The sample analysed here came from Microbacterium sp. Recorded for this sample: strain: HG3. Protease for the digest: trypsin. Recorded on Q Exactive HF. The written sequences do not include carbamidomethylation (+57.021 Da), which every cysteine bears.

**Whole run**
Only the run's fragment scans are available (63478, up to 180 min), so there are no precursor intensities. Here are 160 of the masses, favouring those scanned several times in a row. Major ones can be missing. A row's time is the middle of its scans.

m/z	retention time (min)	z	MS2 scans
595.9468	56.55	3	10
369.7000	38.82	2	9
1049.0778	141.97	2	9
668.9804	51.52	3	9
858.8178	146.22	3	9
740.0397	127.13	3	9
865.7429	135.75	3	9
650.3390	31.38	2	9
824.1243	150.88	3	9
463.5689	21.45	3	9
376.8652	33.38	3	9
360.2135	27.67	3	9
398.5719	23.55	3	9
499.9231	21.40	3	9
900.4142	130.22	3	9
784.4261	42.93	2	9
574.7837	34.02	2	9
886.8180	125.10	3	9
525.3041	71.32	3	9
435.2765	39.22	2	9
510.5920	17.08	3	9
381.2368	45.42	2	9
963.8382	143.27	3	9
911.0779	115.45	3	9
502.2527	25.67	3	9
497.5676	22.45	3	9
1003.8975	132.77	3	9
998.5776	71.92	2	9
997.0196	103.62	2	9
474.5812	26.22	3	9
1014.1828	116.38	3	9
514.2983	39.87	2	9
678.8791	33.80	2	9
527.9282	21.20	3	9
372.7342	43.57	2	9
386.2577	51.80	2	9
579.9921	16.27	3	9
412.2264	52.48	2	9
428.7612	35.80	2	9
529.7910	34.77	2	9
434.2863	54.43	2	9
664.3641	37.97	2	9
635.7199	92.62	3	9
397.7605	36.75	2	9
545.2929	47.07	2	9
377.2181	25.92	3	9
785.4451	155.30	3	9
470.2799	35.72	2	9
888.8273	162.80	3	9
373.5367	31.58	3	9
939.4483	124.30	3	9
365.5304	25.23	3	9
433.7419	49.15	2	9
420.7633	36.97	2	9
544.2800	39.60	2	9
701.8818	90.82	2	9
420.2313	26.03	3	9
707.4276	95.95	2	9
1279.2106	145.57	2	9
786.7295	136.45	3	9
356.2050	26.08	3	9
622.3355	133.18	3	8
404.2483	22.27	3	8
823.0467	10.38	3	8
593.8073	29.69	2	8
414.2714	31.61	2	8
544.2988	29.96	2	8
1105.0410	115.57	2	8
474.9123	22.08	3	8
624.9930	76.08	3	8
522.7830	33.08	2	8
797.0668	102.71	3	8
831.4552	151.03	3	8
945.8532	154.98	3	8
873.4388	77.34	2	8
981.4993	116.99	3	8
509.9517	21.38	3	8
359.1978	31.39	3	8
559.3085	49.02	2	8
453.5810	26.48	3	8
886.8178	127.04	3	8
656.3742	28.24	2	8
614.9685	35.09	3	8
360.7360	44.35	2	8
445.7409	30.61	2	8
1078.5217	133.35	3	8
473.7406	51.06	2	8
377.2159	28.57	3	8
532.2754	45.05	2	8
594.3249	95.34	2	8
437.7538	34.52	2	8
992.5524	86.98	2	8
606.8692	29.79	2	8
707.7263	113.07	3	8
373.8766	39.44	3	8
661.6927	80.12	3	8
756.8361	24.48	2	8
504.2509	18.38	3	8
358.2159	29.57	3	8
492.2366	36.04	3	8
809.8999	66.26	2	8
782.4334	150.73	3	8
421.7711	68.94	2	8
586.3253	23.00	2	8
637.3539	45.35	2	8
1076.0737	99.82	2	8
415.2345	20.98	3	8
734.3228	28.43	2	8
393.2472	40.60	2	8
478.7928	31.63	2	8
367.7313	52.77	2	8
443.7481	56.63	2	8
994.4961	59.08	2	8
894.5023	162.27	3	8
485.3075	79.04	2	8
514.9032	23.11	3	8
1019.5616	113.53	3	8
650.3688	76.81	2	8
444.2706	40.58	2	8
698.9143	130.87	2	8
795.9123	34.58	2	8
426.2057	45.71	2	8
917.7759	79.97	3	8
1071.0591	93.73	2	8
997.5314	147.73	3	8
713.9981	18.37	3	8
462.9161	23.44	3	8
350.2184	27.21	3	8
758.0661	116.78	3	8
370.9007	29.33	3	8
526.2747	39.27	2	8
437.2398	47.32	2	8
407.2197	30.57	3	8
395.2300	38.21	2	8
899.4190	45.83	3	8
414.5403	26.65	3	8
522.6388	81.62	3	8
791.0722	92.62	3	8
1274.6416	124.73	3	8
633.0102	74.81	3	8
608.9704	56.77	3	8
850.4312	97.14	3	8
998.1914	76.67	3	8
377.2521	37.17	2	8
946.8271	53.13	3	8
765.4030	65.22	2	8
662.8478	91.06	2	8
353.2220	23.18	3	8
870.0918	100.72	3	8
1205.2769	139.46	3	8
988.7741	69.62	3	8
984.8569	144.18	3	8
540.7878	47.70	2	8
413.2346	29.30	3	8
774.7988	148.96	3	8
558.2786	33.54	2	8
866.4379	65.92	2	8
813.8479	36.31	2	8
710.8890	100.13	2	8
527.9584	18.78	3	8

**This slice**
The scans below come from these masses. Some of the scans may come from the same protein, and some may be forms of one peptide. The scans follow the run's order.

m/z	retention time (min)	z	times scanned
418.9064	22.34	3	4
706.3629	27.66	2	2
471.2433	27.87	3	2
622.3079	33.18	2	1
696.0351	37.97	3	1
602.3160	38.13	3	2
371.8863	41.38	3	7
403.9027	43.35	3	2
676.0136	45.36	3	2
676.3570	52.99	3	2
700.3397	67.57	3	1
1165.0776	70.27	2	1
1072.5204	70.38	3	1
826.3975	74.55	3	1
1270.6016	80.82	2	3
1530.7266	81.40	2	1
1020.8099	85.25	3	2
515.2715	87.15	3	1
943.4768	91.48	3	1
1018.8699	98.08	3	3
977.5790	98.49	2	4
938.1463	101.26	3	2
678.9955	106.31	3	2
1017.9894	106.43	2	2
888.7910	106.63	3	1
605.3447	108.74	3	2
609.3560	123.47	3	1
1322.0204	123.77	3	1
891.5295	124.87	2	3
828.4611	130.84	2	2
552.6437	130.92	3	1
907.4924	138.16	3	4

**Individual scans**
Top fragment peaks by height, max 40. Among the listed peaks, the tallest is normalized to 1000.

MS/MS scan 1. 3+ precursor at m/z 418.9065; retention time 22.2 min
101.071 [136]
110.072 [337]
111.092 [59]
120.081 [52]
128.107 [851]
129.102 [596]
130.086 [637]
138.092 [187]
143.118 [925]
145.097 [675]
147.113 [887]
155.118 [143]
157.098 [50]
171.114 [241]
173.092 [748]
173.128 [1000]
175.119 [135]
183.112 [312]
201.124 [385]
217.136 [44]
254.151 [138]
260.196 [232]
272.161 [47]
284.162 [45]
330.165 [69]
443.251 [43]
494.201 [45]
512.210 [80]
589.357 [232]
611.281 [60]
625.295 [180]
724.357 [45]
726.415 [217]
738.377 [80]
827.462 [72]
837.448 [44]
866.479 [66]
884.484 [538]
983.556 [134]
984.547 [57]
Candidate: VTAVGTHSELLK
Confidence in the match: almost certain
Source protein: ABC transporter ATP-binding protein/permease (NMQ05_05535, A0ACD4B985, Microbacterium maritypicum)
Peak identities: 147.113 -> y1; 260.196 -> y2; 589.357 -> y5; 726.415 -> y6; 827.462 -> y7; 884.484 -> y8; 983.556 -> y9; 201.124 -> b2; 272.161 -> b3; 129.102 -> y1-H2O; 130.086 -> y1-NH3; 866.479 -> y8-H2O; 183.112 -> b2-H2O; 254.151 -> b3-H2O; 173.128 -> a2; 143.118 -> int(AV-CO); 145.097 -> int(TA-CO); 157.098 -> int(VG); 171.114 -> int(AV); 173.092 -> int(TA); 330.165 -> int(SEL); 443.251 -> int(SELL); 110.072 -> imm. H

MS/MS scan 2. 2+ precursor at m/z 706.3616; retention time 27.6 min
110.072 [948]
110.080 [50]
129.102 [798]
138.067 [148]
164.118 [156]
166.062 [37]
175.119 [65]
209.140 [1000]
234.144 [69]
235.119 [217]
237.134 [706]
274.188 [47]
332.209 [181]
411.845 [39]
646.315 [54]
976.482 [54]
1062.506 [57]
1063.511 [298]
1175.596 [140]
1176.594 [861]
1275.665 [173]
Candidate: HVISSLEAEEAAR
Confidence in the match: highly likely
Source protein: ABC transporter ATP-binding protein/permease (NMQ05_05535, A0ACD4B985, Microbacterium maritypicum)
Peak identities: 175.119 -> y1; 646.315 -> y6; 1062.506 -> y10; 1175.596 -> y11; 237.134 -> b2; 332.209 -> b3-H2O; 209.140 -> a2; 110.072 -> imm. H

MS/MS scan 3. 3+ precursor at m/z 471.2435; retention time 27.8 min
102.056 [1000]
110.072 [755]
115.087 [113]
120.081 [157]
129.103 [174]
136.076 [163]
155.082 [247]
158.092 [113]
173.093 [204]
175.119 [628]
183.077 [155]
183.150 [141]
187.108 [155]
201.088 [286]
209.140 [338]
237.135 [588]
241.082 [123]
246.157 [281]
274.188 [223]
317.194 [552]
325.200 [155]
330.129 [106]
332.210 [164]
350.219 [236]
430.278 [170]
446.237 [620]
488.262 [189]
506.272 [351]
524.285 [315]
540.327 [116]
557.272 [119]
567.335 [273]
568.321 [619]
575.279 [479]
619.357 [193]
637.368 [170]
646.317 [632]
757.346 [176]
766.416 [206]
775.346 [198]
Same neutral mass as scan 2, at another charge and at about the same time. Shared peaks include that scan's b2, y1 and y6.
Candidate: HVISSLEAEEAAR
Confidence in the match: almost certain
Source protein: ABC transporter ATP-binding protein/permease (NMQ05_05535, A0ACD4B985, Microbacterium maritypicum)
Peak identities: 175.119 -> y1; 246.157 -> y2; 317.194 -> y3; 446.237 -> y4; 575.279 -> y5; 646.317 -> y6; 237.135 -> b2; 350.219 -> b3; 524.285 -> b5; 637.368 -> b6; 766.416 -> b7; 158.092 -> y1-NH3; 557.272 -> y5-H2O; 757.346 -> y7-H2O; 332.210 -> b3-H2O; 506.272 -> b5-H2O; 619.357 -> b6-H2O; 209.140 -> a2; 173.093 -> int(EA-CO); 183.077 -> int(EA-H2O); 201.088 -> int(EA); 330.129 -> int(EAE); 102.056 -> imm. E; 110.072 -> imm. H

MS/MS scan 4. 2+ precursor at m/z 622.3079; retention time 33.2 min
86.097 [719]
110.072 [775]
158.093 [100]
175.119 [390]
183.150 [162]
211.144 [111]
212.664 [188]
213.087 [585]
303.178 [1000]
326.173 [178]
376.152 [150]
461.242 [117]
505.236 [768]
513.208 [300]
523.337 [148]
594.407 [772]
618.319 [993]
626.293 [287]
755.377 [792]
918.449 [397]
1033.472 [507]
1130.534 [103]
Candidate: LPDYHLSDAGR
Confidence in the match: almost certain
Peak identities: 175.119 -> y1; 303.178 -> y3; 505.236 -> y5; 618.319 -> y6; 755.377 -> y7; 918.449 -> y8; 1033.472 -> y9; 1130.534 -> y10; 211.144 -> b2; 326.173 -> b3; 626.293 -> b5; 158.093 -> y1-NH3; 183.150 -> a2; 213.087 -> int(PD); 376.152 -> int(PDY); 513.208 -> int(PDYH); 86.097 -> imm. L/I; 110.072 -> imm. H

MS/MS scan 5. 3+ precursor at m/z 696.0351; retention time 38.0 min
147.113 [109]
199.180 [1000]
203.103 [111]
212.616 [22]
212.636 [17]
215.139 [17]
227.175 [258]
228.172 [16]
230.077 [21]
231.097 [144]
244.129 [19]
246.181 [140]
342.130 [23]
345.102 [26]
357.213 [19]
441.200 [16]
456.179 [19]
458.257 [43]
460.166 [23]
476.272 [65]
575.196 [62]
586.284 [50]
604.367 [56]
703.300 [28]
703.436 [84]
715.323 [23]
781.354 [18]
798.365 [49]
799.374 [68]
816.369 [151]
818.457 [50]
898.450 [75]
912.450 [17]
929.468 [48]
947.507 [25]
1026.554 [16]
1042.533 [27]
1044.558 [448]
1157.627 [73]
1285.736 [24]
Candidate: LITENDDKLPEDVKTEVK
Confidence in the match: almost certain
Source protein: Chaperone protein DnaK (dnaK_2, A0A4Y4B644, Microbacterium maritypicum)
Peak identities: 147.113 -> y1; 246.181 -> y2; 476.272 -> y4; 604.367 -> y5; 703.436 -> y6; 818.457 -> y7; 947.507 -> y8; 1044.558 -> y9; 1285.736 -> y11; 227.175 -> b2; 1042.533 -> b9; 228.172 -> y2-H2O; 357.213 -> y3-H2O; 458.257 -> y4-H2O; 1026.554 -> y9-H2O; 912.450 -> b16-NH3(2+); 199.180 -> a2; 203.103 -> int(TE-CO); 215.139 -> int(IT); 230.077 -> int(ND); 231.097 -> int(TE); 244.129 -> int(DK); 342.130 -> int(PED); 345.102 -> int(NDD); 441.200 -> int(PEDV); 460.166 -> int(TEND)

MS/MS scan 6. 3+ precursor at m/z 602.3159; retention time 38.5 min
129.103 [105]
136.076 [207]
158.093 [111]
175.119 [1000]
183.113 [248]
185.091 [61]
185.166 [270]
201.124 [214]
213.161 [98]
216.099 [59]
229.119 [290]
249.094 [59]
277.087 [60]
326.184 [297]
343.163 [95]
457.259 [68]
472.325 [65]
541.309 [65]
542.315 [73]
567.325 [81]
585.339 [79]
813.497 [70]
Candidate: LDNYDTNRQGGVIAIR
Confidence in the match: highly likely
Peak identities: 175.119 -> y1; 472.325 -> y4; 813.497 -> y8; 229.119 -> b2; 343.163 -> b3; 158.093 -> y1-NH3; 201.124 -> a2; 185.166 -> int(VI-CO); 213.161 -> int(VI); 216.099 -> int(TN); 136.076 -> imm. Y

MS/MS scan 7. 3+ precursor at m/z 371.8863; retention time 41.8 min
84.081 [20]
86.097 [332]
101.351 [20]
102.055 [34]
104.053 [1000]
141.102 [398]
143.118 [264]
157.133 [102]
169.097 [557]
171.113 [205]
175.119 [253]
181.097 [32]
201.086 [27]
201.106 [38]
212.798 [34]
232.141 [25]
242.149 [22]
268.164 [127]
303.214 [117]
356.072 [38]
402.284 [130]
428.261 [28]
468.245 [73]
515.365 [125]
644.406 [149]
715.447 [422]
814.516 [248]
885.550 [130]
Candidate: MPAVAELVKR
Confidence in the match: almost certain
Source protein: Chaperone protein DnaK (dnaK_2, A0A4Y4B644, Microbacterium maritypicum)
Peak identities: 175.119 -> y1; 303.214 -> y2; 402.284 -> y3; 515.365 -> y4; 644.406 -> y5; 715.447 -> y6; 814.516 -> y7; 885.550 -> y8; 201.106 -> a2; 141.102 -> int(PA-CO); 143.118 -> int(AV-CO); 169.097 -> int(PA); 171.113 -> int(AV); 201.086 -> int(AE); 242.149 -> int(AVA); 268.164 -> int(PAV); 468.245 -> int(PAVAE); 84.081 -> imm. K-NH3; 86.097 -> imm. L/I; 102.055 -> imm. E; 104.053 -> imm. M

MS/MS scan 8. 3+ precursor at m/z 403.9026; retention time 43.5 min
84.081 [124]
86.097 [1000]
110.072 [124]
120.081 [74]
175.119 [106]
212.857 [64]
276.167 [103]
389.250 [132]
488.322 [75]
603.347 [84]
Candidate: KDHLLDVLTR
Confidence in the match: almost certain
Peak identities: 175.119 -> y1; 276.167 -> y2; 389.250 -> y3; 488.322 -> y4; 603.347 -> y5; 84.081 -> imm. K-NH3; 86.097 -> imm. L/I; 110.072 -> imm. H

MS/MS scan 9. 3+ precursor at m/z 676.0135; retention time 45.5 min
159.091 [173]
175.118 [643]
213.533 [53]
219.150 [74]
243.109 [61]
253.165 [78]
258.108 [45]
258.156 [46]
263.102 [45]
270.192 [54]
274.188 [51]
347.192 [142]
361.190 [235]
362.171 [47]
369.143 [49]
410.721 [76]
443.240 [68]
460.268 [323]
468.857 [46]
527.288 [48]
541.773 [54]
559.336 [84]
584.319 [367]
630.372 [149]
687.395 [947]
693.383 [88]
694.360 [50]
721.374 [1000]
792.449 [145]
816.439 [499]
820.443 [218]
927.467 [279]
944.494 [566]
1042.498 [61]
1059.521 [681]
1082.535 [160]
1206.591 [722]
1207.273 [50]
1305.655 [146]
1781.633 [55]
Candidate: LREQGHVFDQEGAVWVR
Confidence in the match: almost certain
Peak identities: 175.118 -> y1; 274.188 -> y2; 460.268 -> y3; 559.336 -> y4; 630.372 -> y5; 687.395 -> y6; 816.439 -> y7; 944.494 -> y8; 1059.521 -> y9; 1206.591 -> y10; 1305.655 -> y11; 270.192 -> b2; 527.288 -> b4; 584.319 -> b5; 721.374 -> b6; 361.190 -> b6(2+); 820.443 -> b7; 410.721 -> b7(2+); 1082.535 -> b9; 541.773 -> b9(2+); 443.240 -> y3-NH3; 927.467 -> y8-NH3; 1042.498 -> y9-NH3; 253.165 -> b2-NH3; 693.383 -> a6; 792.449 -> a7; 258.108 -> int(EQ); 263.102 -> int(FD); 362.171 -> int(VFD); 159.091 -> imm. W

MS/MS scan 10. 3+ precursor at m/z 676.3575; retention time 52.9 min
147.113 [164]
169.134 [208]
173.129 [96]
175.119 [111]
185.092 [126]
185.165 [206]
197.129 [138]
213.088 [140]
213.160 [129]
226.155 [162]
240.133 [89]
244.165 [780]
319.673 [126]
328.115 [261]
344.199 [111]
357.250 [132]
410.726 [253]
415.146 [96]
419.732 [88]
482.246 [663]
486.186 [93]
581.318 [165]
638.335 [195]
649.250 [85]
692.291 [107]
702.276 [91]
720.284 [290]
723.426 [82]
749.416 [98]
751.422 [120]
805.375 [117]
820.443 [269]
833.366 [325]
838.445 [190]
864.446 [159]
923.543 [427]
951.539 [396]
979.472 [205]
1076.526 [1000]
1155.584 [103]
Candidate: RSTHVGLSLPDDSAYALPK
Confidence in the match: almost certain
Peak identities: 147.113 -> y1; 244.165 -> y2; 357.250 -> y3; 749.416 -> y7; 864.446 -> y8; 979.472 -> y9; 1076.526 -> y10; 482.246 -> b4; 581.318 -> b5; 638.335 -> b6; 319.673 -> b6(2+); 751.422 -> b7; 838.445 -> b8; 419.732 -> b8(2+); 951.539 -> b9; 226.155 -> y2-H2O; 820.443 -> b8-H2O; 410.726 -> b8-H2O(2+); 723.426 -> a7; 923.543 -> a9; 185.092 -> int(PD-CO); 213.088 -> int(PD); 328.115 -> int(PDD); 415.146 -> int(PDDS); 486.186 -> int(PDDSA); 649.250 -> int(PDDSAY)

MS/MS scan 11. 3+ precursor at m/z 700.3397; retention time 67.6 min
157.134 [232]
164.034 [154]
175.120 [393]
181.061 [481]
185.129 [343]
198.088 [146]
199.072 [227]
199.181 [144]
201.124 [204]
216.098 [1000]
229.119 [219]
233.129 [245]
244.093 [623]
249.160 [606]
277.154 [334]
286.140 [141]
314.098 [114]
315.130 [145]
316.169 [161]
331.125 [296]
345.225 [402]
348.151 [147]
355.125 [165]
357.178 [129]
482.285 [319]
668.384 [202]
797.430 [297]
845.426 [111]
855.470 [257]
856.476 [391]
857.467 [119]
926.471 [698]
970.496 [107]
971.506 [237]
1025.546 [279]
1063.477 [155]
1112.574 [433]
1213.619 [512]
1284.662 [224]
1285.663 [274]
Candidate: SQDQAGDLATSVEESVHGIR
Confidence in the match: almost certain
Source protein: ABC transporter ATP-binding protein/permease (NMQ05_05535, A0ACD4B985, Microbacterium maritypicum)
Peak identities: 175.120 -> y1; 345.225 -> y3; 482.285 -> y4; 668.384 -> y6; 797.430 -> y7; 926.471 -> y8; 1025.546 -> y9; 1112.574 -> y10; 1213.619 -> y11; 1284.662 -> y12; 216.098 -> b2; 331.125 -> b3; 233.129 -> y4-NH3(2+); 198.088 -> b2-H2O; 199.072 -> b2-NH3; 314.098 -> b3-NH3; 157.134 -> int(LA-CO); 185.129 -> int(LA); 201.124 -> int(DL-CO); 229.119 -> int(DL); 244.093 -> int(QD); 286.140 -> int(GDL); 315.130 -> int(DQA); 357.178 -> int(AGDL); 1285.663 -> y12 13C

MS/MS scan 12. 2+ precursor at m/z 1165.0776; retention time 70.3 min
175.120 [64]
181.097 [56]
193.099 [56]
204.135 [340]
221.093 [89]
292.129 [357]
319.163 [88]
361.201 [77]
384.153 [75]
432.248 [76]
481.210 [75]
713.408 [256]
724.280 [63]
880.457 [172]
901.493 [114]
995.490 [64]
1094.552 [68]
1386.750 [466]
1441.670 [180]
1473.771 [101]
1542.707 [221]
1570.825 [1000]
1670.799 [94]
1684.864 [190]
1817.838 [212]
Candidate: SSSPSAQNPSPSSTLSTPAALWR
Confidence in the match: highly likely
Source protein: ABC transporter ATP-binding protein/permease (NMQ05_05535, A0ACD4B985, Microbacterium maritypicum)
Peak identities: 175.120 -> y1; 361.201 -> y2; 713.408 -> y6; 901.493 -> y8; 1386.750 -> y13; 1473.771 -> y14; 1570.825 -> y15; 1684.864 -> y16

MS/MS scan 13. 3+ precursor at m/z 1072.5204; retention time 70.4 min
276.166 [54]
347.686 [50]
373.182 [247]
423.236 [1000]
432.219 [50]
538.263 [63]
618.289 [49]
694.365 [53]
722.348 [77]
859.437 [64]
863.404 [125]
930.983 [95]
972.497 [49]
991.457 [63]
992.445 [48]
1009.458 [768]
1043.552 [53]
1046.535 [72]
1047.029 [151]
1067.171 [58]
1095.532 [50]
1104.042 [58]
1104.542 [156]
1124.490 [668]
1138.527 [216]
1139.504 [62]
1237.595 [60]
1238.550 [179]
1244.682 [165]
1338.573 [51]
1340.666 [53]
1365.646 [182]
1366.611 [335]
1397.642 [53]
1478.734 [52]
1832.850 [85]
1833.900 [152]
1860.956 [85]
Candidate: RSETFTTADDNQPSVAIQVFQGERDFTR
Confidence in the match: highly likely
Source protein: Chaperone protein DnaK (dnaK_2, A0A4Y4B644, Microbacterium maritypicum)
Peak identities: 276.166 -> y2; 423.236 -> y3; 538.263 -> y4; 694.365 -> y5; 347.686 -> y5(2+); 1046.535 -> y18(2+); 1104.042 -> y19(2+); 373.182 -> b3; 722.348 -> b6; 1009.458 -> b9; 1124.490 -> b10; 1104.542 -> b20(2+); 863.404 -> y7-NH3; 1138.527 -> y9-NH3; 1237.595 -> y10-NH3; 1365.646 -> y11-NH3; 1478.734 -> y12-NH3; 991.457 -> b9-H2O; 992.445 -> b9-NH3; 1095.532 -> b20-H2O(2+); 1047.029 -> y18(2+) 13C

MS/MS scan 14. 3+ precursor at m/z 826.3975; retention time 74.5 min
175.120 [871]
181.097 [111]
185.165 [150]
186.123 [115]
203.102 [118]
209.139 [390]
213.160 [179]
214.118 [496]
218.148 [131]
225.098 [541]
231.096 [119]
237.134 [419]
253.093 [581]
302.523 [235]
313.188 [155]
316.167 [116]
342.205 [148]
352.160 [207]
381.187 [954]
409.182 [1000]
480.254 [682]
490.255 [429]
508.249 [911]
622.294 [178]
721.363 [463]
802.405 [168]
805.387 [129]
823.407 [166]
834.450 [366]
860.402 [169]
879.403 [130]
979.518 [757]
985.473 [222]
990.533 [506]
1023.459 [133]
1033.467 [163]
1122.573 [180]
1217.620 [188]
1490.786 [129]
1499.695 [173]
Candidate: GVDHVNVIYEAGEDGPEAFFRR
Confidence in the match: highly likely
Peak identities: 175.120 -> y1; 313.188 -> y4(2+); 979.518 -> y8; 490.255 -> y8(2+); 985.473 -> y17(2+); 409.182 -> b4; 508.249 -> b5; 622.294 -> b6; 721.363 -> b7; 834.450 -> b8; 381.187 -> a4; 480.254 -> a5; 185.165 -> int(VI-CO); 186.123 -> int(VN-CO); 209.139 -> int(HV-CO); 213.160 -> int(VI); 214.118 -> int(VN); 225.098 -> int(DH-CO); 237.134 -> int(HV); 253.093 -> int(DH); 352.160 -> int(VDH)

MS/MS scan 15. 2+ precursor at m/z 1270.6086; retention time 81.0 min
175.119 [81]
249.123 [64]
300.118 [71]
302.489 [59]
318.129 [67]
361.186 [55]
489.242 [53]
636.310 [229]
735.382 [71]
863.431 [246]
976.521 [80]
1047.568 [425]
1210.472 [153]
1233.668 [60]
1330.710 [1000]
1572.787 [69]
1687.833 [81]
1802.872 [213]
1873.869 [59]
Candidate: SETFTTADDNQPSVAIQVFQGER
Confidence in the match: highly likely
Source protein: Chaperone protein DnaK (dnaK_2, A0A4Y4B644, Microbacterium maritypicum)
Peak identities: 175.119 -> y1; 361.186 -> y3; 489.242 -> y4; 636.310 -> y5; 735.382 -> y6; 863.431 -> y7; 976.521 -> y8; 1047.568 -> y9; 1233.668 -> y11; 1330.710 -> y12; 1572.787 -> y14; 1687.833 -> y15; 1802.872 -> y16; 1873.869 -> y17; 318.129 -> b3; 1210.472 -> b11; 300.118 -> b3-H2O; 249.123 -> int(TF)

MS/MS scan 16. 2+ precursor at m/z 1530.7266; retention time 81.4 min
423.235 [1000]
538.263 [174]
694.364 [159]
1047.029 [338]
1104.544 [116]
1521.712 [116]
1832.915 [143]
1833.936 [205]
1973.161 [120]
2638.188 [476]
Candidate: SETFTTADDN[+0.9840]QPSVAIQVFQGERDFTR
Confidence in the match: less likely
Next best: SETFTTADDNQPSVAIQ[+0.9840]VFQGERDFTR [less likely]; SETFTTADDNQPSVAIQVFQ[+0.9840]GERDFTR [less likely]; SETFTTADDNQ[+0.9840]PSVAIQVFQGERDFTR [less likely]
Source protein: Chaperone protein DnaK (dnaK_2, A0A4Y4B644, Microbacterium maritypicum), if the peptide is right
Peak identities under the best match: 423.235 -> y3; 538.263 -> y4; 694.364 -> y5; 1047.029 -> y18(2+); 1104.544 -> y19(2+); 2638.188 -> b24; 1832.915 -> y16-NH3; 1521.712 -> p-H2O(2+)

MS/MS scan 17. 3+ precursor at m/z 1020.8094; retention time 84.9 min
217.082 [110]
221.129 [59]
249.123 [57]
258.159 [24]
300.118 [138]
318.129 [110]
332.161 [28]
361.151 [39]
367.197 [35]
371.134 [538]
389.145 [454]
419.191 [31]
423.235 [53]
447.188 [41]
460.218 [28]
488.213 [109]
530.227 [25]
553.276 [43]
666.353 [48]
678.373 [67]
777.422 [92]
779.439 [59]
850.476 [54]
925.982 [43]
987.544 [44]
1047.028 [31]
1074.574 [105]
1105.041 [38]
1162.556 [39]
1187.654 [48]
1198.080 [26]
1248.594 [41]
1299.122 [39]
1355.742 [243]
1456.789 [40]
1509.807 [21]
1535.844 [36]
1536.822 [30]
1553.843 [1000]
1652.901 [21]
Candidate: SETFTTADDNQPSVAIQVFQ[+0.9840]GERDFTR
Confidence in the match: less likely
Next best: SETFTTADDNQPSVAIQ[+0.9840]VFQGERDFTR [less likely]
Localization is not certain.
Source protein: Chaperone protein DnaK (dnaK_2, A0A4Y4B644, Microbacterium maritypicum), if the peptide is right
Peak identities under the best match: 423.235 -> y3; 925.982 -> y16(2+); 1047.028 -> y18(2+); 217.082 -> b2; 318.129 -> b3; 258.159 -> y2-H2O; 300.118 -> b3-H2O; 447.188 -> b4-H2O

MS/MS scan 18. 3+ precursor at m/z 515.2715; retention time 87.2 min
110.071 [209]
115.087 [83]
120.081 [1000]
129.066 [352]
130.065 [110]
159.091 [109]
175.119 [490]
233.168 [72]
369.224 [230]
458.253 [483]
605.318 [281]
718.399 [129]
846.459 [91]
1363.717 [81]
Candidate: AAQLNEAGALFPWR
Confidence in the match: highly likely
Peak identities: 175.119 -> y1; 458.253 -> y3; 605.318 -> y4; 718.399 -> y5; 846.459 -> y7; 115.087 -> a2; 129.066 -> int(AG); 120.081 -> imm. F; 159.091 -> imm. W

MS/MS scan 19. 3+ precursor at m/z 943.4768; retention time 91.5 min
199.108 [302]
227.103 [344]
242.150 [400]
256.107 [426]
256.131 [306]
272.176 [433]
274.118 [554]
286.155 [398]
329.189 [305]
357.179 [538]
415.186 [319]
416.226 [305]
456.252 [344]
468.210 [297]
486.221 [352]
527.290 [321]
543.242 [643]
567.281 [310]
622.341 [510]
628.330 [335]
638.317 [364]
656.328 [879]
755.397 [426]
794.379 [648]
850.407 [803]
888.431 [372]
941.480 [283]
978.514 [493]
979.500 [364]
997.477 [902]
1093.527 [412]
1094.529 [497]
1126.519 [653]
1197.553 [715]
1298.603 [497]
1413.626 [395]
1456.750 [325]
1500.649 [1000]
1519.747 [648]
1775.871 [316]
Candidate: AVEDAGLVWIGPTPESIDALGDKM[+15.9949]TAR
Confidence in the match: highly likely
Peak identities: 622.341 -> y5; 794.379 -> y7; 978.514 -> y9; 1093.527 -> y10; 1519.747 -> y14; 415.186 -> b4; 486.221 -> b5; 543.242 -> b6; 656.328 -> b7; 755.397 -> b8; 941.480 -> b9; 329.189 -> y3-H2O; 850.407 -> y16-H2O(2+); 468.210 -> b5-H2O; 638.317 -> b7-H2O; 628.330 -> a7; 242.150 -> int(AGL); 256.131 -> int(GPT); 357.179 -> int(DAGL); 1094.529 -> y10 13C
Likely interfering peptide: WSISDTAEFGDYVSGPR [z=2] - 274.118 -> b2; 416.226 -> y4; 997.477 -> y9; 1126.519 -> y10; 1197.553 -> y11; 1298.603 -> y12; 1413.626 -> y13

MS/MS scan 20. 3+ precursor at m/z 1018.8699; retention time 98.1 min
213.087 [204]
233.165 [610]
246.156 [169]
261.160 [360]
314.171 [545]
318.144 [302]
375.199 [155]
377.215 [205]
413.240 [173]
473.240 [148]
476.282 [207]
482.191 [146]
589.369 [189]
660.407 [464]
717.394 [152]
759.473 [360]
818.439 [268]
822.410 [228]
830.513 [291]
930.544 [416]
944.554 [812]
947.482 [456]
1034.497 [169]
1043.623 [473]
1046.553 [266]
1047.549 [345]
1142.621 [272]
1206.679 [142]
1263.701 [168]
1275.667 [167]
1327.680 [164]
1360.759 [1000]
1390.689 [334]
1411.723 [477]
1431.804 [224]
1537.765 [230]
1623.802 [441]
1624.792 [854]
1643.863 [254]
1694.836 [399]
Candidate: LFETVALRPDGPDPDAPGYVNAVALVTTR
Confidence in the match: almost certain
Peak identities: 377.215 -> y3; 476.282 -> y4; 589.369 -> y5; 660.407 -> y6; 759.473 -> y7; 830.513 -> y8; 944.554 -> y9; 1043.623 -> y10; 1206.679 -> y11; 1263.701 -> y12; 1360.759 -> y13; 1431.804 -> y14; 1643.863 -> y16; 261.160 -> b2; 930.544 -> b8; 1142.621 -> b10; 1411.723 -> b13; 1623.802 -> b15; 1694.836 -> b16; 473.240 -> b4-H2O; 233.165 -> a2; 213.087 -> int(PD); 318.144 -> int(PGY); 482.191 -> int(PDGPD); 1624.792 -> b15 13C
Likely interfering peptide: AEIVSFDDLVETGSVVEAR [z=2] - 246.156 -> y2; 314.171 -> b3; 375.199 -> y3; 413.240 -> b4; 717.394 -> y7; 818.439 -> y8; 947.482 -> y9; 1046.553 -> y10

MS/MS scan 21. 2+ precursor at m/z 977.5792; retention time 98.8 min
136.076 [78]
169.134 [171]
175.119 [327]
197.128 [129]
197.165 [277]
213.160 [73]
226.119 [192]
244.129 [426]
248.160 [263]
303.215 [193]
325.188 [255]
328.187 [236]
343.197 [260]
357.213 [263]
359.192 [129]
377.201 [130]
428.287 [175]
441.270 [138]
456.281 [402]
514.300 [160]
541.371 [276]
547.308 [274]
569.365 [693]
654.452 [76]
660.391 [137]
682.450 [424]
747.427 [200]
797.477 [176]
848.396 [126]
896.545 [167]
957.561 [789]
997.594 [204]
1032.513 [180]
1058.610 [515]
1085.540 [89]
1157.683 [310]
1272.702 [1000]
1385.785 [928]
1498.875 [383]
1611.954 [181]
Candidate: KDVLLIDVTPLSLGIETK
Confidence in the match: almost certain
Source protein: Chaperone protein DnaK (dnaK_2, A0A4Y4B644, Microbacterium maritypicum)
Peak identities: 248.160 -> y2; 377.201 -> y3; 547.308 -> y5; 660.391 -> y6; 747.427 -> y7; 957.561 -> y9; 1058.610 -> y10; 1157.683 -> y11; 1272.702 -> y12; 1385.785 -> y13; 1498.875 -> y14; 1611.954 -> y15; 244.129 -> b2; 343.197 -> b3; 456.281 -> b4; 569.365 -> b5; 682.450 -> b6; 797.477 -> b7; 896.545 -> b8; 997.594 -> b9; 359.192 -> y3-H2O; 226.119 -> b2-H2O; 325.188 -> b3-H2O; 428.287 -> a4; 541.371 -> a5; 654.452 -> a6; 213.160 -> int(VL); 328.187 -> int(DVL); 441.270 -> int(DVLL)

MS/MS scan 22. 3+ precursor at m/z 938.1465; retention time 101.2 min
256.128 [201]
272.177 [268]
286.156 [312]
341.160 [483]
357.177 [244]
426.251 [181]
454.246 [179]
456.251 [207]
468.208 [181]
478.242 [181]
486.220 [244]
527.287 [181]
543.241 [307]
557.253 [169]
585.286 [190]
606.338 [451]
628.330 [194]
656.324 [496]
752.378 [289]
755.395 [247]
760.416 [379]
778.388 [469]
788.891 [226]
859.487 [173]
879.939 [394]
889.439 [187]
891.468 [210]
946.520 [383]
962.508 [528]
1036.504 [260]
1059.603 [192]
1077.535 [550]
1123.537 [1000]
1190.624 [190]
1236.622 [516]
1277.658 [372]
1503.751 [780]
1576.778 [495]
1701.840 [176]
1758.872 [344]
Against scan 19, the neutral mass is about 15.99 Da lighter. The peaks in common include scan 19's b5, b6, b7 and b8. Shifted by that mass: scan 19's y5 to 606.338, y7 to 778.388, y9 to 962.508, y10 to 1077.535, y14 to 1503.751.
Candidate: AVEDAGLVWIGPTPESIDALGDKMTAR
Confidence in the match: almost certain
Peak identities: 478.242 -> y4; 606.338 -> y5; 778.388 -> y7; 891.468 -> y8; 962.508 -> y9; 1077.535 -> y10; 1190.624 -> y11; 1277.658 -> y12; 1503.751 -> y14; 752.378 -> y14(2+); 1701.840 -> y16; 1758.872 -> y17; 879.939 -> y17(2+); 486.220 -> b5; 543.241 -> b6; 656.324 -> b7; 755.395 -> b8; 468.208 -> b5-H2O; 628.330 -> a7; 256.128 -> int(GPT); 286.156 -> int(VW); 357.177 -> int(DAGL); 454.246 -> int(WIGP)
Likely interfering peptide: VSIPGWISFEQVDTAAR [z=2] - 889.439 -> y8; 1036.504 -> y9; 1123.537 -> y10; 1236.622 -> y11; 1576.778 -> y14

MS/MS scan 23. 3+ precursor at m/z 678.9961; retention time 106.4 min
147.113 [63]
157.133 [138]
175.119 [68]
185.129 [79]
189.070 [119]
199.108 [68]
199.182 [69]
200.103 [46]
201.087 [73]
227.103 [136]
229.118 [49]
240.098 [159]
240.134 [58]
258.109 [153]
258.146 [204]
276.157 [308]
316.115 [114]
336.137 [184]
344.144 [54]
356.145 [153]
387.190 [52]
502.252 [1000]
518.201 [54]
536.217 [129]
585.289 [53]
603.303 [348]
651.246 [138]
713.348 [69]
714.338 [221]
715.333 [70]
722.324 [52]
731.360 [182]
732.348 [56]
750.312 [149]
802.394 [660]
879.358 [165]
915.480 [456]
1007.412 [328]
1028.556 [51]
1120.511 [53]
Candidate: MGFAEDVEQILAQTPEEK
Confidence in the match: almost certain
Peak identities: 147.113 -> y1; 276.157 -> y2; 502.252 -> y4; 603.303 -> y5; 731.360 -> y6; 802.394 -> y7; 915.480 -> y8; 1028.556 -> y9; 189.070 -> b2; 336.137 -> b3; 536.217 -> b5; 651.246 -> b6; 750.312 -> b7; 879.358 -> b8; 1007.412 -> b9; 1120.511 -> b10; 258.146 -> y2-H2O; 387.190 -> y3-H2O; 585.289 -> y5-H2O; 713.348 -> y6-H2O; 714.338 -> y6-NH3; 518.201 -> b5-H2O; 722.324 -> a7; 157.133 -> int(LA-CO); 185.129 -> int(LA); 199.108 -> int(TP); 200.103 -> int(AQ); 201.087 -> int(AE); 227.103 -> int(PE); 229.118 -> int(VE); 240.098 -> int(EQ-H2O); 258.109 -> int(EQ); 316.115 -> int(AED); 344.144 -> int(EDV); 356.145 -> int(PEE)

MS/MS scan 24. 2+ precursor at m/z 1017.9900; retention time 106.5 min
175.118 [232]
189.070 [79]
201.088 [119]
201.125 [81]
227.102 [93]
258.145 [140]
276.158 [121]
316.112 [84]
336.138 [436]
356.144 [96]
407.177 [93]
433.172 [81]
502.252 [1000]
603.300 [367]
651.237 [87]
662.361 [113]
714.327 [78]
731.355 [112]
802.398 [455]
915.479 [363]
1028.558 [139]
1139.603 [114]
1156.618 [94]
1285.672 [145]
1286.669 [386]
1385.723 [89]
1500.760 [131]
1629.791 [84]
Same neutral mass as scan 23, in a different charge state and at about the same time. The peaks in common include that scan's b6, y2, y4, y5, y6, y7, y8 and y9.
Candidate: MGFAEDVEQILAQTPEEK
Confidence in the match: almost certain
Peak identities: 276.158 -> y2; 502.252 -> y4; 603.300 -> y5; 731.355 -> y6; 802.398 -> y7; 915.479 -> y8; 1028.558 -> y9; 1156.618 -> y10; 1285.672 -> y11; 189.070 -> b2; 336.138 -> b3; 407.177 -> b4; 651.237 -> b6; 258.145 -> y2-H2O; 714.327 -> y6-NH3; 1139.603 -> y10-NH3; 201.088 -> int(AE); 227.102 -> int(PE); 316.112 -> int(AED); 356.144 -> int(PEE)

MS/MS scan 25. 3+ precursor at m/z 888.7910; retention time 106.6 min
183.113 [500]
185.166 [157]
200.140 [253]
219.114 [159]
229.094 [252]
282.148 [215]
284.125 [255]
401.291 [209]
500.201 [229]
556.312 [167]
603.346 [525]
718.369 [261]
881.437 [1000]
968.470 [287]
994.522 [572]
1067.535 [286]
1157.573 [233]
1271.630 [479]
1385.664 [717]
Candidate: QVAGISPADEVLVNGGYLYDSDLIR
Confidence in the match: highly likely
Peak identities: 401.291 -> y3; 603.346 -> y5; 718.369 -> y6; 881.437 -> y7; 994.522 -> y8; 1157.573 -> y9; 1271.630 -> y11; 1385.664 -> y12; 556.312 -> b6; 968.470 -> b10; 1067.535 -> b11; 282.148 -> b3-NH3; 200.140 -> a2; 229.094 -> int(NGG); 284.125 -> int(PAD)

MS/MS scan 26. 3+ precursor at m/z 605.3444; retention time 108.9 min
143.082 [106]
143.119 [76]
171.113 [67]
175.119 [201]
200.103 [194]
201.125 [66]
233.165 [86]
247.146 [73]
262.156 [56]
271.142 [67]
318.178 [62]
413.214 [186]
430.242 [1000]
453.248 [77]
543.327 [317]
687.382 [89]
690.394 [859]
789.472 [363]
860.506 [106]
Candidate: AAGATVVVGDLAVFLPASR
Confidence in the match: almost certain
Peak identities: 175.119 -> y1; 262.156 -> y2; 430.242 -> y4; 543.327 -> y5; 690.394 -> y6; 789.472 -> y7; 860.506 -> y8; 143.082 -> b2; 200.103 -> b3; 271.142 -> b4; 413.214 -> y4-NH3; 453.248 -> b6-H2O; 143.119 -> int(AV-CO); 171.113 -> int(AV); 201.125 -> int(TV); 247.146 -> int(VF)

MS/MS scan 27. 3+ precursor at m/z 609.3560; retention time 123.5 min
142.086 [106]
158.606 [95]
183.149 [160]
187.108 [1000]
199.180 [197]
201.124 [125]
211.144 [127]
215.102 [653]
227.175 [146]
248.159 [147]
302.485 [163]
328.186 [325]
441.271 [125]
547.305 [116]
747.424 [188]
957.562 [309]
Compared with scan 21, this peptide measures about 128.10 Da lighter. Recurring here: scan 21's y2, y5, y7 and y9. Shifted by that mass: that scan's b3 to 215.102 (b2 here), b4 to 328.186 (b3 here), b5 to 441.271 (b4 here).
Candidate: DVLLIDVTPLSLGIETK
Confidence in the match: highly likely
Source protein: Chaperone protein DnaK (dnaK_2, A0A4Y4B644, Microbacterium maritypicum)
Peak identities: 248.159 -> y2; 547.305 -> y5; 747.424 -> y7; 957.562 -> y9; 215.102 -> b2; 328.186 -> b3; 441.271 -> b4; 187.108 -> a2; 183.149 -> int(PL-CO); 199.180 -> int(LL-CO); 201.124 -> int(VT); 211.144 -> int(PL); 227.175 -> int(LL)

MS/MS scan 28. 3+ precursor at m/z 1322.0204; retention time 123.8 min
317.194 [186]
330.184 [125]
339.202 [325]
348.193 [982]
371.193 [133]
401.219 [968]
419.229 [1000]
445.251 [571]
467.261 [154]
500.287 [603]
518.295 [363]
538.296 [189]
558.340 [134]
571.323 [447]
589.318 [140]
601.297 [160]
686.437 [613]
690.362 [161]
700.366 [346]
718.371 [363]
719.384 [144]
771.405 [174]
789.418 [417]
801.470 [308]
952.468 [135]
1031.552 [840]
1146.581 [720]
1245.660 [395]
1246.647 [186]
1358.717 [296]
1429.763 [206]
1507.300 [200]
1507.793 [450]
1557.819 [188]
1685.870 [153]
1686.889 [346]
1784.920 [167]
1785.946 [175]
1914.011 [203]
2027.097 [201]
Candidate: SLFAVAEAYPQLQASTNFLQVQQALVDTEDKIQAAR
Confidence in the match: almost certain
Peak identities: 317.194 -> y3; 445.251 -> y4; 558.340 -> y5; 686.437 -> y6; 801.470 -> y7; 1031.552 -> y9; 1146.581 -> y10; 1245.660 -> y11; 1358.717 -> y12; 1429.763 -> y13; 1557.819 -> y14; 1685.870 -> y15; 1784.920 -> y16; 348.193 -> b3; 419.229 -> b4; 518.295 -> b5; 718.371 -> b7; 789.418 -> b8; 952.468 -> b9; 330.184 -> b3-H2O; 401.219 -> b4-H2O; 500.287 -> b5-H2O; 571.323 -> b6-H2O; 700.366 -> b7-H2O; 771.405 -> b8-H2O; 339.202 -> int(PQL); 371.193 -> int(AVAE); 467.261 -> int(PQLQ); 538.296 -> int(PQLQA)

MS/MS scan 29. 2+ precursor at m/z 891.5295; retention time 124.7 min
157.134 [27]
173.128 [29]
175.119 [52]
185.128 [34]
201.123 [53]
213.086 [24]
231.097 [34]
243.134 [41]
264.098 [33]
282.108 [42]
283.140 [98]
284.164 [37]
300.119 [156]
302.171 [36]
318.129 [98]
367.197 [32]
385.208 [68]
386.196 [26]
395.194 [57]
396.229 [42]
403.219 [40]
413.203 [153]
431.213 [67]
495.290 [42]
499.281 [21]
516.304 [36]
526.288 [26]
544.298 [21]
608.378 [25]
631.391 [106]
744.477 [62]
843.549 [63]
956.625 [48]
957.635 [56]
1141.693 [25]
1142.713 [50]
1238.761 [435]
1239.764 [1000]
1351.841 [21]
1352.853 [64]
Candidate: ETSLLPGQLVLPLFVR
Confidence in the match: almost certain
Peak identities: 175.119 -> y1; 631.391 -> y5; 744.477 -> y6; 843.549 -> y7; 956.625 -> y8; 1238.761 -> y11; 1351.841 -> y12; 231.097 -> b2; 318.129 -> b3; 431.213 -> b4; 544.298 -> b5; 213.086 -> b2-H2O; 300.119 -> b3-H2O; 413.203 -> b4-H2O; 526.288 -> b5-H2O; 403.219 -> a4; 516.304 -> a5; 173.128 -> int(SL-CO); 201.123 -> int(SL); 283.140 -> int(PGQ); 302.171 -> int(TSL); 495.290 -> int(PGQLV); 608.378 -> int(PGQLVL); 957.635 -> y8 13C

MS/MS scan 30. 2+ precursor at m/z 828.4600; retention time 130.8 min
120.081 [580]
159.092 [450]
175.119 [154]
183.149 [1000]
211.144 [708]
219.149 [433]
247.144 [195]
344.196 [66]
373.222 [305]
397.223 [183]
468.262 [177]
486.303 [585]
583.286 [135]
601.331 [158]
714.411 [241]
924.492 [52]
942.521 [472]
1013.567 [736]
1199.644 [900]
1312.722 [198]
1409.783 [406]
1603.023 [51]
Candidate: VFPLWADILDLPTR
Confidence in the match: almost certain
Peak identities: 175.119 -> y1; 373.222 -> y3; 486.303 -> y4; 601.331 -> y5; 1013.567 -> y9; 1199.644 -> y10; 1312.722 -> y11; 1409.783 -> y12; 247.144 -> b2; 344.196 -> b3; 942.521 -> b8; 924.492 -> b8-H2O; 219.149 -> a2; 183.149 -> int(PL-CO); 211.144 -> int(PL); 397.223 -> int(PLW); 468.262 -> int(PLWA); 583.286 -> int(PLWAD); 120.081 -> imm. F; 159.092 -> imm. W

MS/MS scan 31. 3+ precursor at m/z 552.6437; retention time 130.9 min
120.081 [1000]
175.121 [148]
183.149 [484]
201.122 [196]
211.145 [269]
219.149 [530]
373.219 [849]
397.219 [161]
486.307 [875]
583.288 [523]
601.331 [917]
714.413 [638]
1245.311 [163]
The same neutral mass as scan 30, at another charge and at about the same time. Recurring here: scan 30's y1, y3, y4 and y5.
Candidate: VFPLWADILDLPTR
Confidence in the match: highly likely
Peak identities: 175.121 -> y1; 373.219 -> y3; 486.307 -> y4; 601.331 -> y5; 714.413 -> y6; 219.149 -> a2; 183.149 -> int(PL-CO); 211.145 -> int(PL); 583.288 -> int(PLWAD); 120.081 -> imm. F

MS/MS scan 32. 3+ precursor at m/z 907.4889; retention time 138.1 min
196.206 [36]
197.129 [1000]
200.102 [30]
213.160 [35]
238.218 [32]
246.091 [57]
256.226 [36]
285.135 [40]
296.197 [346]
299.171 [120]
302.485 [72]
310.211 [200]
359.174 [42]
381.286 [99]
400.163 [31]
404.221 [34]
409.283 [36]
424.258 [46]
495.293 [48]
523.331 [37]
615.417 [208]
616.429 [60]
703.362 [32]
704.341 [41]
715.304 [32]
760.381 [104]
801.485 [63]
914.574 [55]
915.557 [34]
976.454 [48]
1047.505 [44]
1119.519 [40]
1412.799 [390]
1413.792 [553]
Candidate: VPVINALSDDFHPCQLLADLLTIR
Confidence in the match: highly likely
Source protein: Ornithine carbamoyltransferase (argF, A0ACD4B9J5, Microbacterium maritypicum)
Peak identities: 615.417 -> y5; 801.485 -> y7; 914.574 -> y8; 1412.799 -> y12; 197.129 -> b2; 296.197 -> b3; 409.283 -> b4; 523.331 -> b5; 703.362 -> b13(2+); 381.286 -> a4; 213.160 -> int(VI); 285.135 -> int(FH); 299.171 -> int(INA); 400.163 -> int(DFH); 424.258 -> int(PVIN); 495.293 -> int(PVINA); 1413.792 -> y12 13C

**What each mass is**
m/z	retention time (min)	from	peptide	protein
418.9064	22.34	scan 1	VTAVGTHSELLK	ABC transporter ATP-binding protein/permease (A0ACD4B985)
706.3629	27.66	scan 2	HVISSLEAEEAAR	ABC transporter ATP-binding protein/permease (A0ACD4B985)
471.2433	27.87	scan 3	HVISSLEAEEAAR	ABC transporter ATP-binding protein/permease (A0ACD4B985)
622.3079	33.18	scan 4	LPDYHLSDAGR	-
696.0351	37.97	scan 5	LITENDDKLPEDVKTEVK	Chaperone protein DnaK (A0A4Y4B644)
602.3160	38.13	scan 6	LDNYDTNRQGGVIAIR	-
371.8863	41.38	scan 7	MPAVAELVKR	Chaperone protein DnaK (A0A4Y4B644)
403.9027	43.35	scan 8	KDHLLDVLTR	-
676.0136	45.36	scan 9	LREQGHVFDQEGAVWVR	-
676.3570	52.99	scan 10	RSTHVGLSLPDDSAYALPK	-
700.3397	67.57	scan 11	SQDQAGDLATSVEESVHGIR	ABC transporter ATP-binding protein/permease (A0ACD4B985)
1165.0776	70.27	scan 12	SSSPSAQNPSPSSTLSTPAALWR	ABC transporter ATP-binding protein/permease (A0ACD4B985)
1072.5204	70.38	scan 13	RSETFTTADDNQPSVAIQVFQGERDFTR	Chaperone protein DnaK (A0A4Y4B644)
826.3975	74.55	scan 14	GVDHVNVIYEAGEDGPEAFFRR	-
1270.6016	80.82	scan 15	SETFTTADDNQPSVAIQVFQGER	Chaperone protein DnaK (A0A4Y4B644)
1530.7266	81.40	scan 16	SETFTTADDN[+0.9840]QPSVAIQVFQGERDFTR (only a guess)	Chaperone protein DnaK (A0A4Y4B644), if the peptide is right
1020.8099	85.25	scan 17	SETFTTADDNQPSVAIQVFQ[+0.9840]GERDFTR (only a guess)	Chaperone protein DnaK (A0A4Y4B644), if the peptide is right
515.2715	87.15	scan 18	AAQLNEAGALFPWR	-
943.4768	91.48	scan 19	AVEDAGLVWIGPTPESIDALGDKM[+15.9949]TAR	-
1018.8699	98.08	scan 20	LFETVALRPDGPDPDAPGYVNAVALVTTR	-
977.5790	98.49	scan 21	KDVLLIDVTPLSLGIETK	Chaperone protein DnaK (A0A4Y4B644)
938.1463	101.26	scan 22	AVEDAGLVWIGPTPESIDALGDKMTAR	-
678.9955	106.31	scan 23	MGFAEDVEQILAQTPEEK	-
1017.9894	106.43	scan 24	MGFAEDVEQILAQTPEEK	-
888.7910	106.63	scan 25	QVAGISPADEVLVNGGYLYDSDLIR	-
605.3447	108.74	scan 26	AAGATVVVGDLAVFLPASR	-
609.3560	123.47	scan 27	DVLLIDVTPLSLGIETK	Chaperone protein DnaK (A0A4Y4B644)
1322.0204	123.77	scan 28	SLFAVAEAYPQLQASTNFLQVQQALVDTEDKIQAAR	-
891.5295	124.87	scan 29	ETSLLPGQLVLPLFVR	-
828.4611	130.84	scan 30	VFPLWADILDLPTR	-
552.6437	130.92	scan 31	VFPLWADILDLPTR	-
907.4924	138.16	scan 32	VPVINALSDDFHPCQLLADLLTIR	argF

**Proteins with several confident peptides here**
- Scans 1, 2, 3, 11 and 12: 4 peptides of ABC transporter ATP-binding protein/permease (NMQ05_05535, A0ACD4B985, Microbacterium maritypicum). These scans cover residues 2-24, 205-224, 574-585 and 592-604 of its 643 residues.
- Scans 5, 7, 13, 15, 21 and 27: 6 peptides of Chaperone protein DnaK (dnaK_2, A0A4Y4B644, Microbacterium maritypicum). These scans cover residues 322-331, 363-380, 398-425 and 525-542 of its 621 residues. Scans 16 and 17 may belong here too.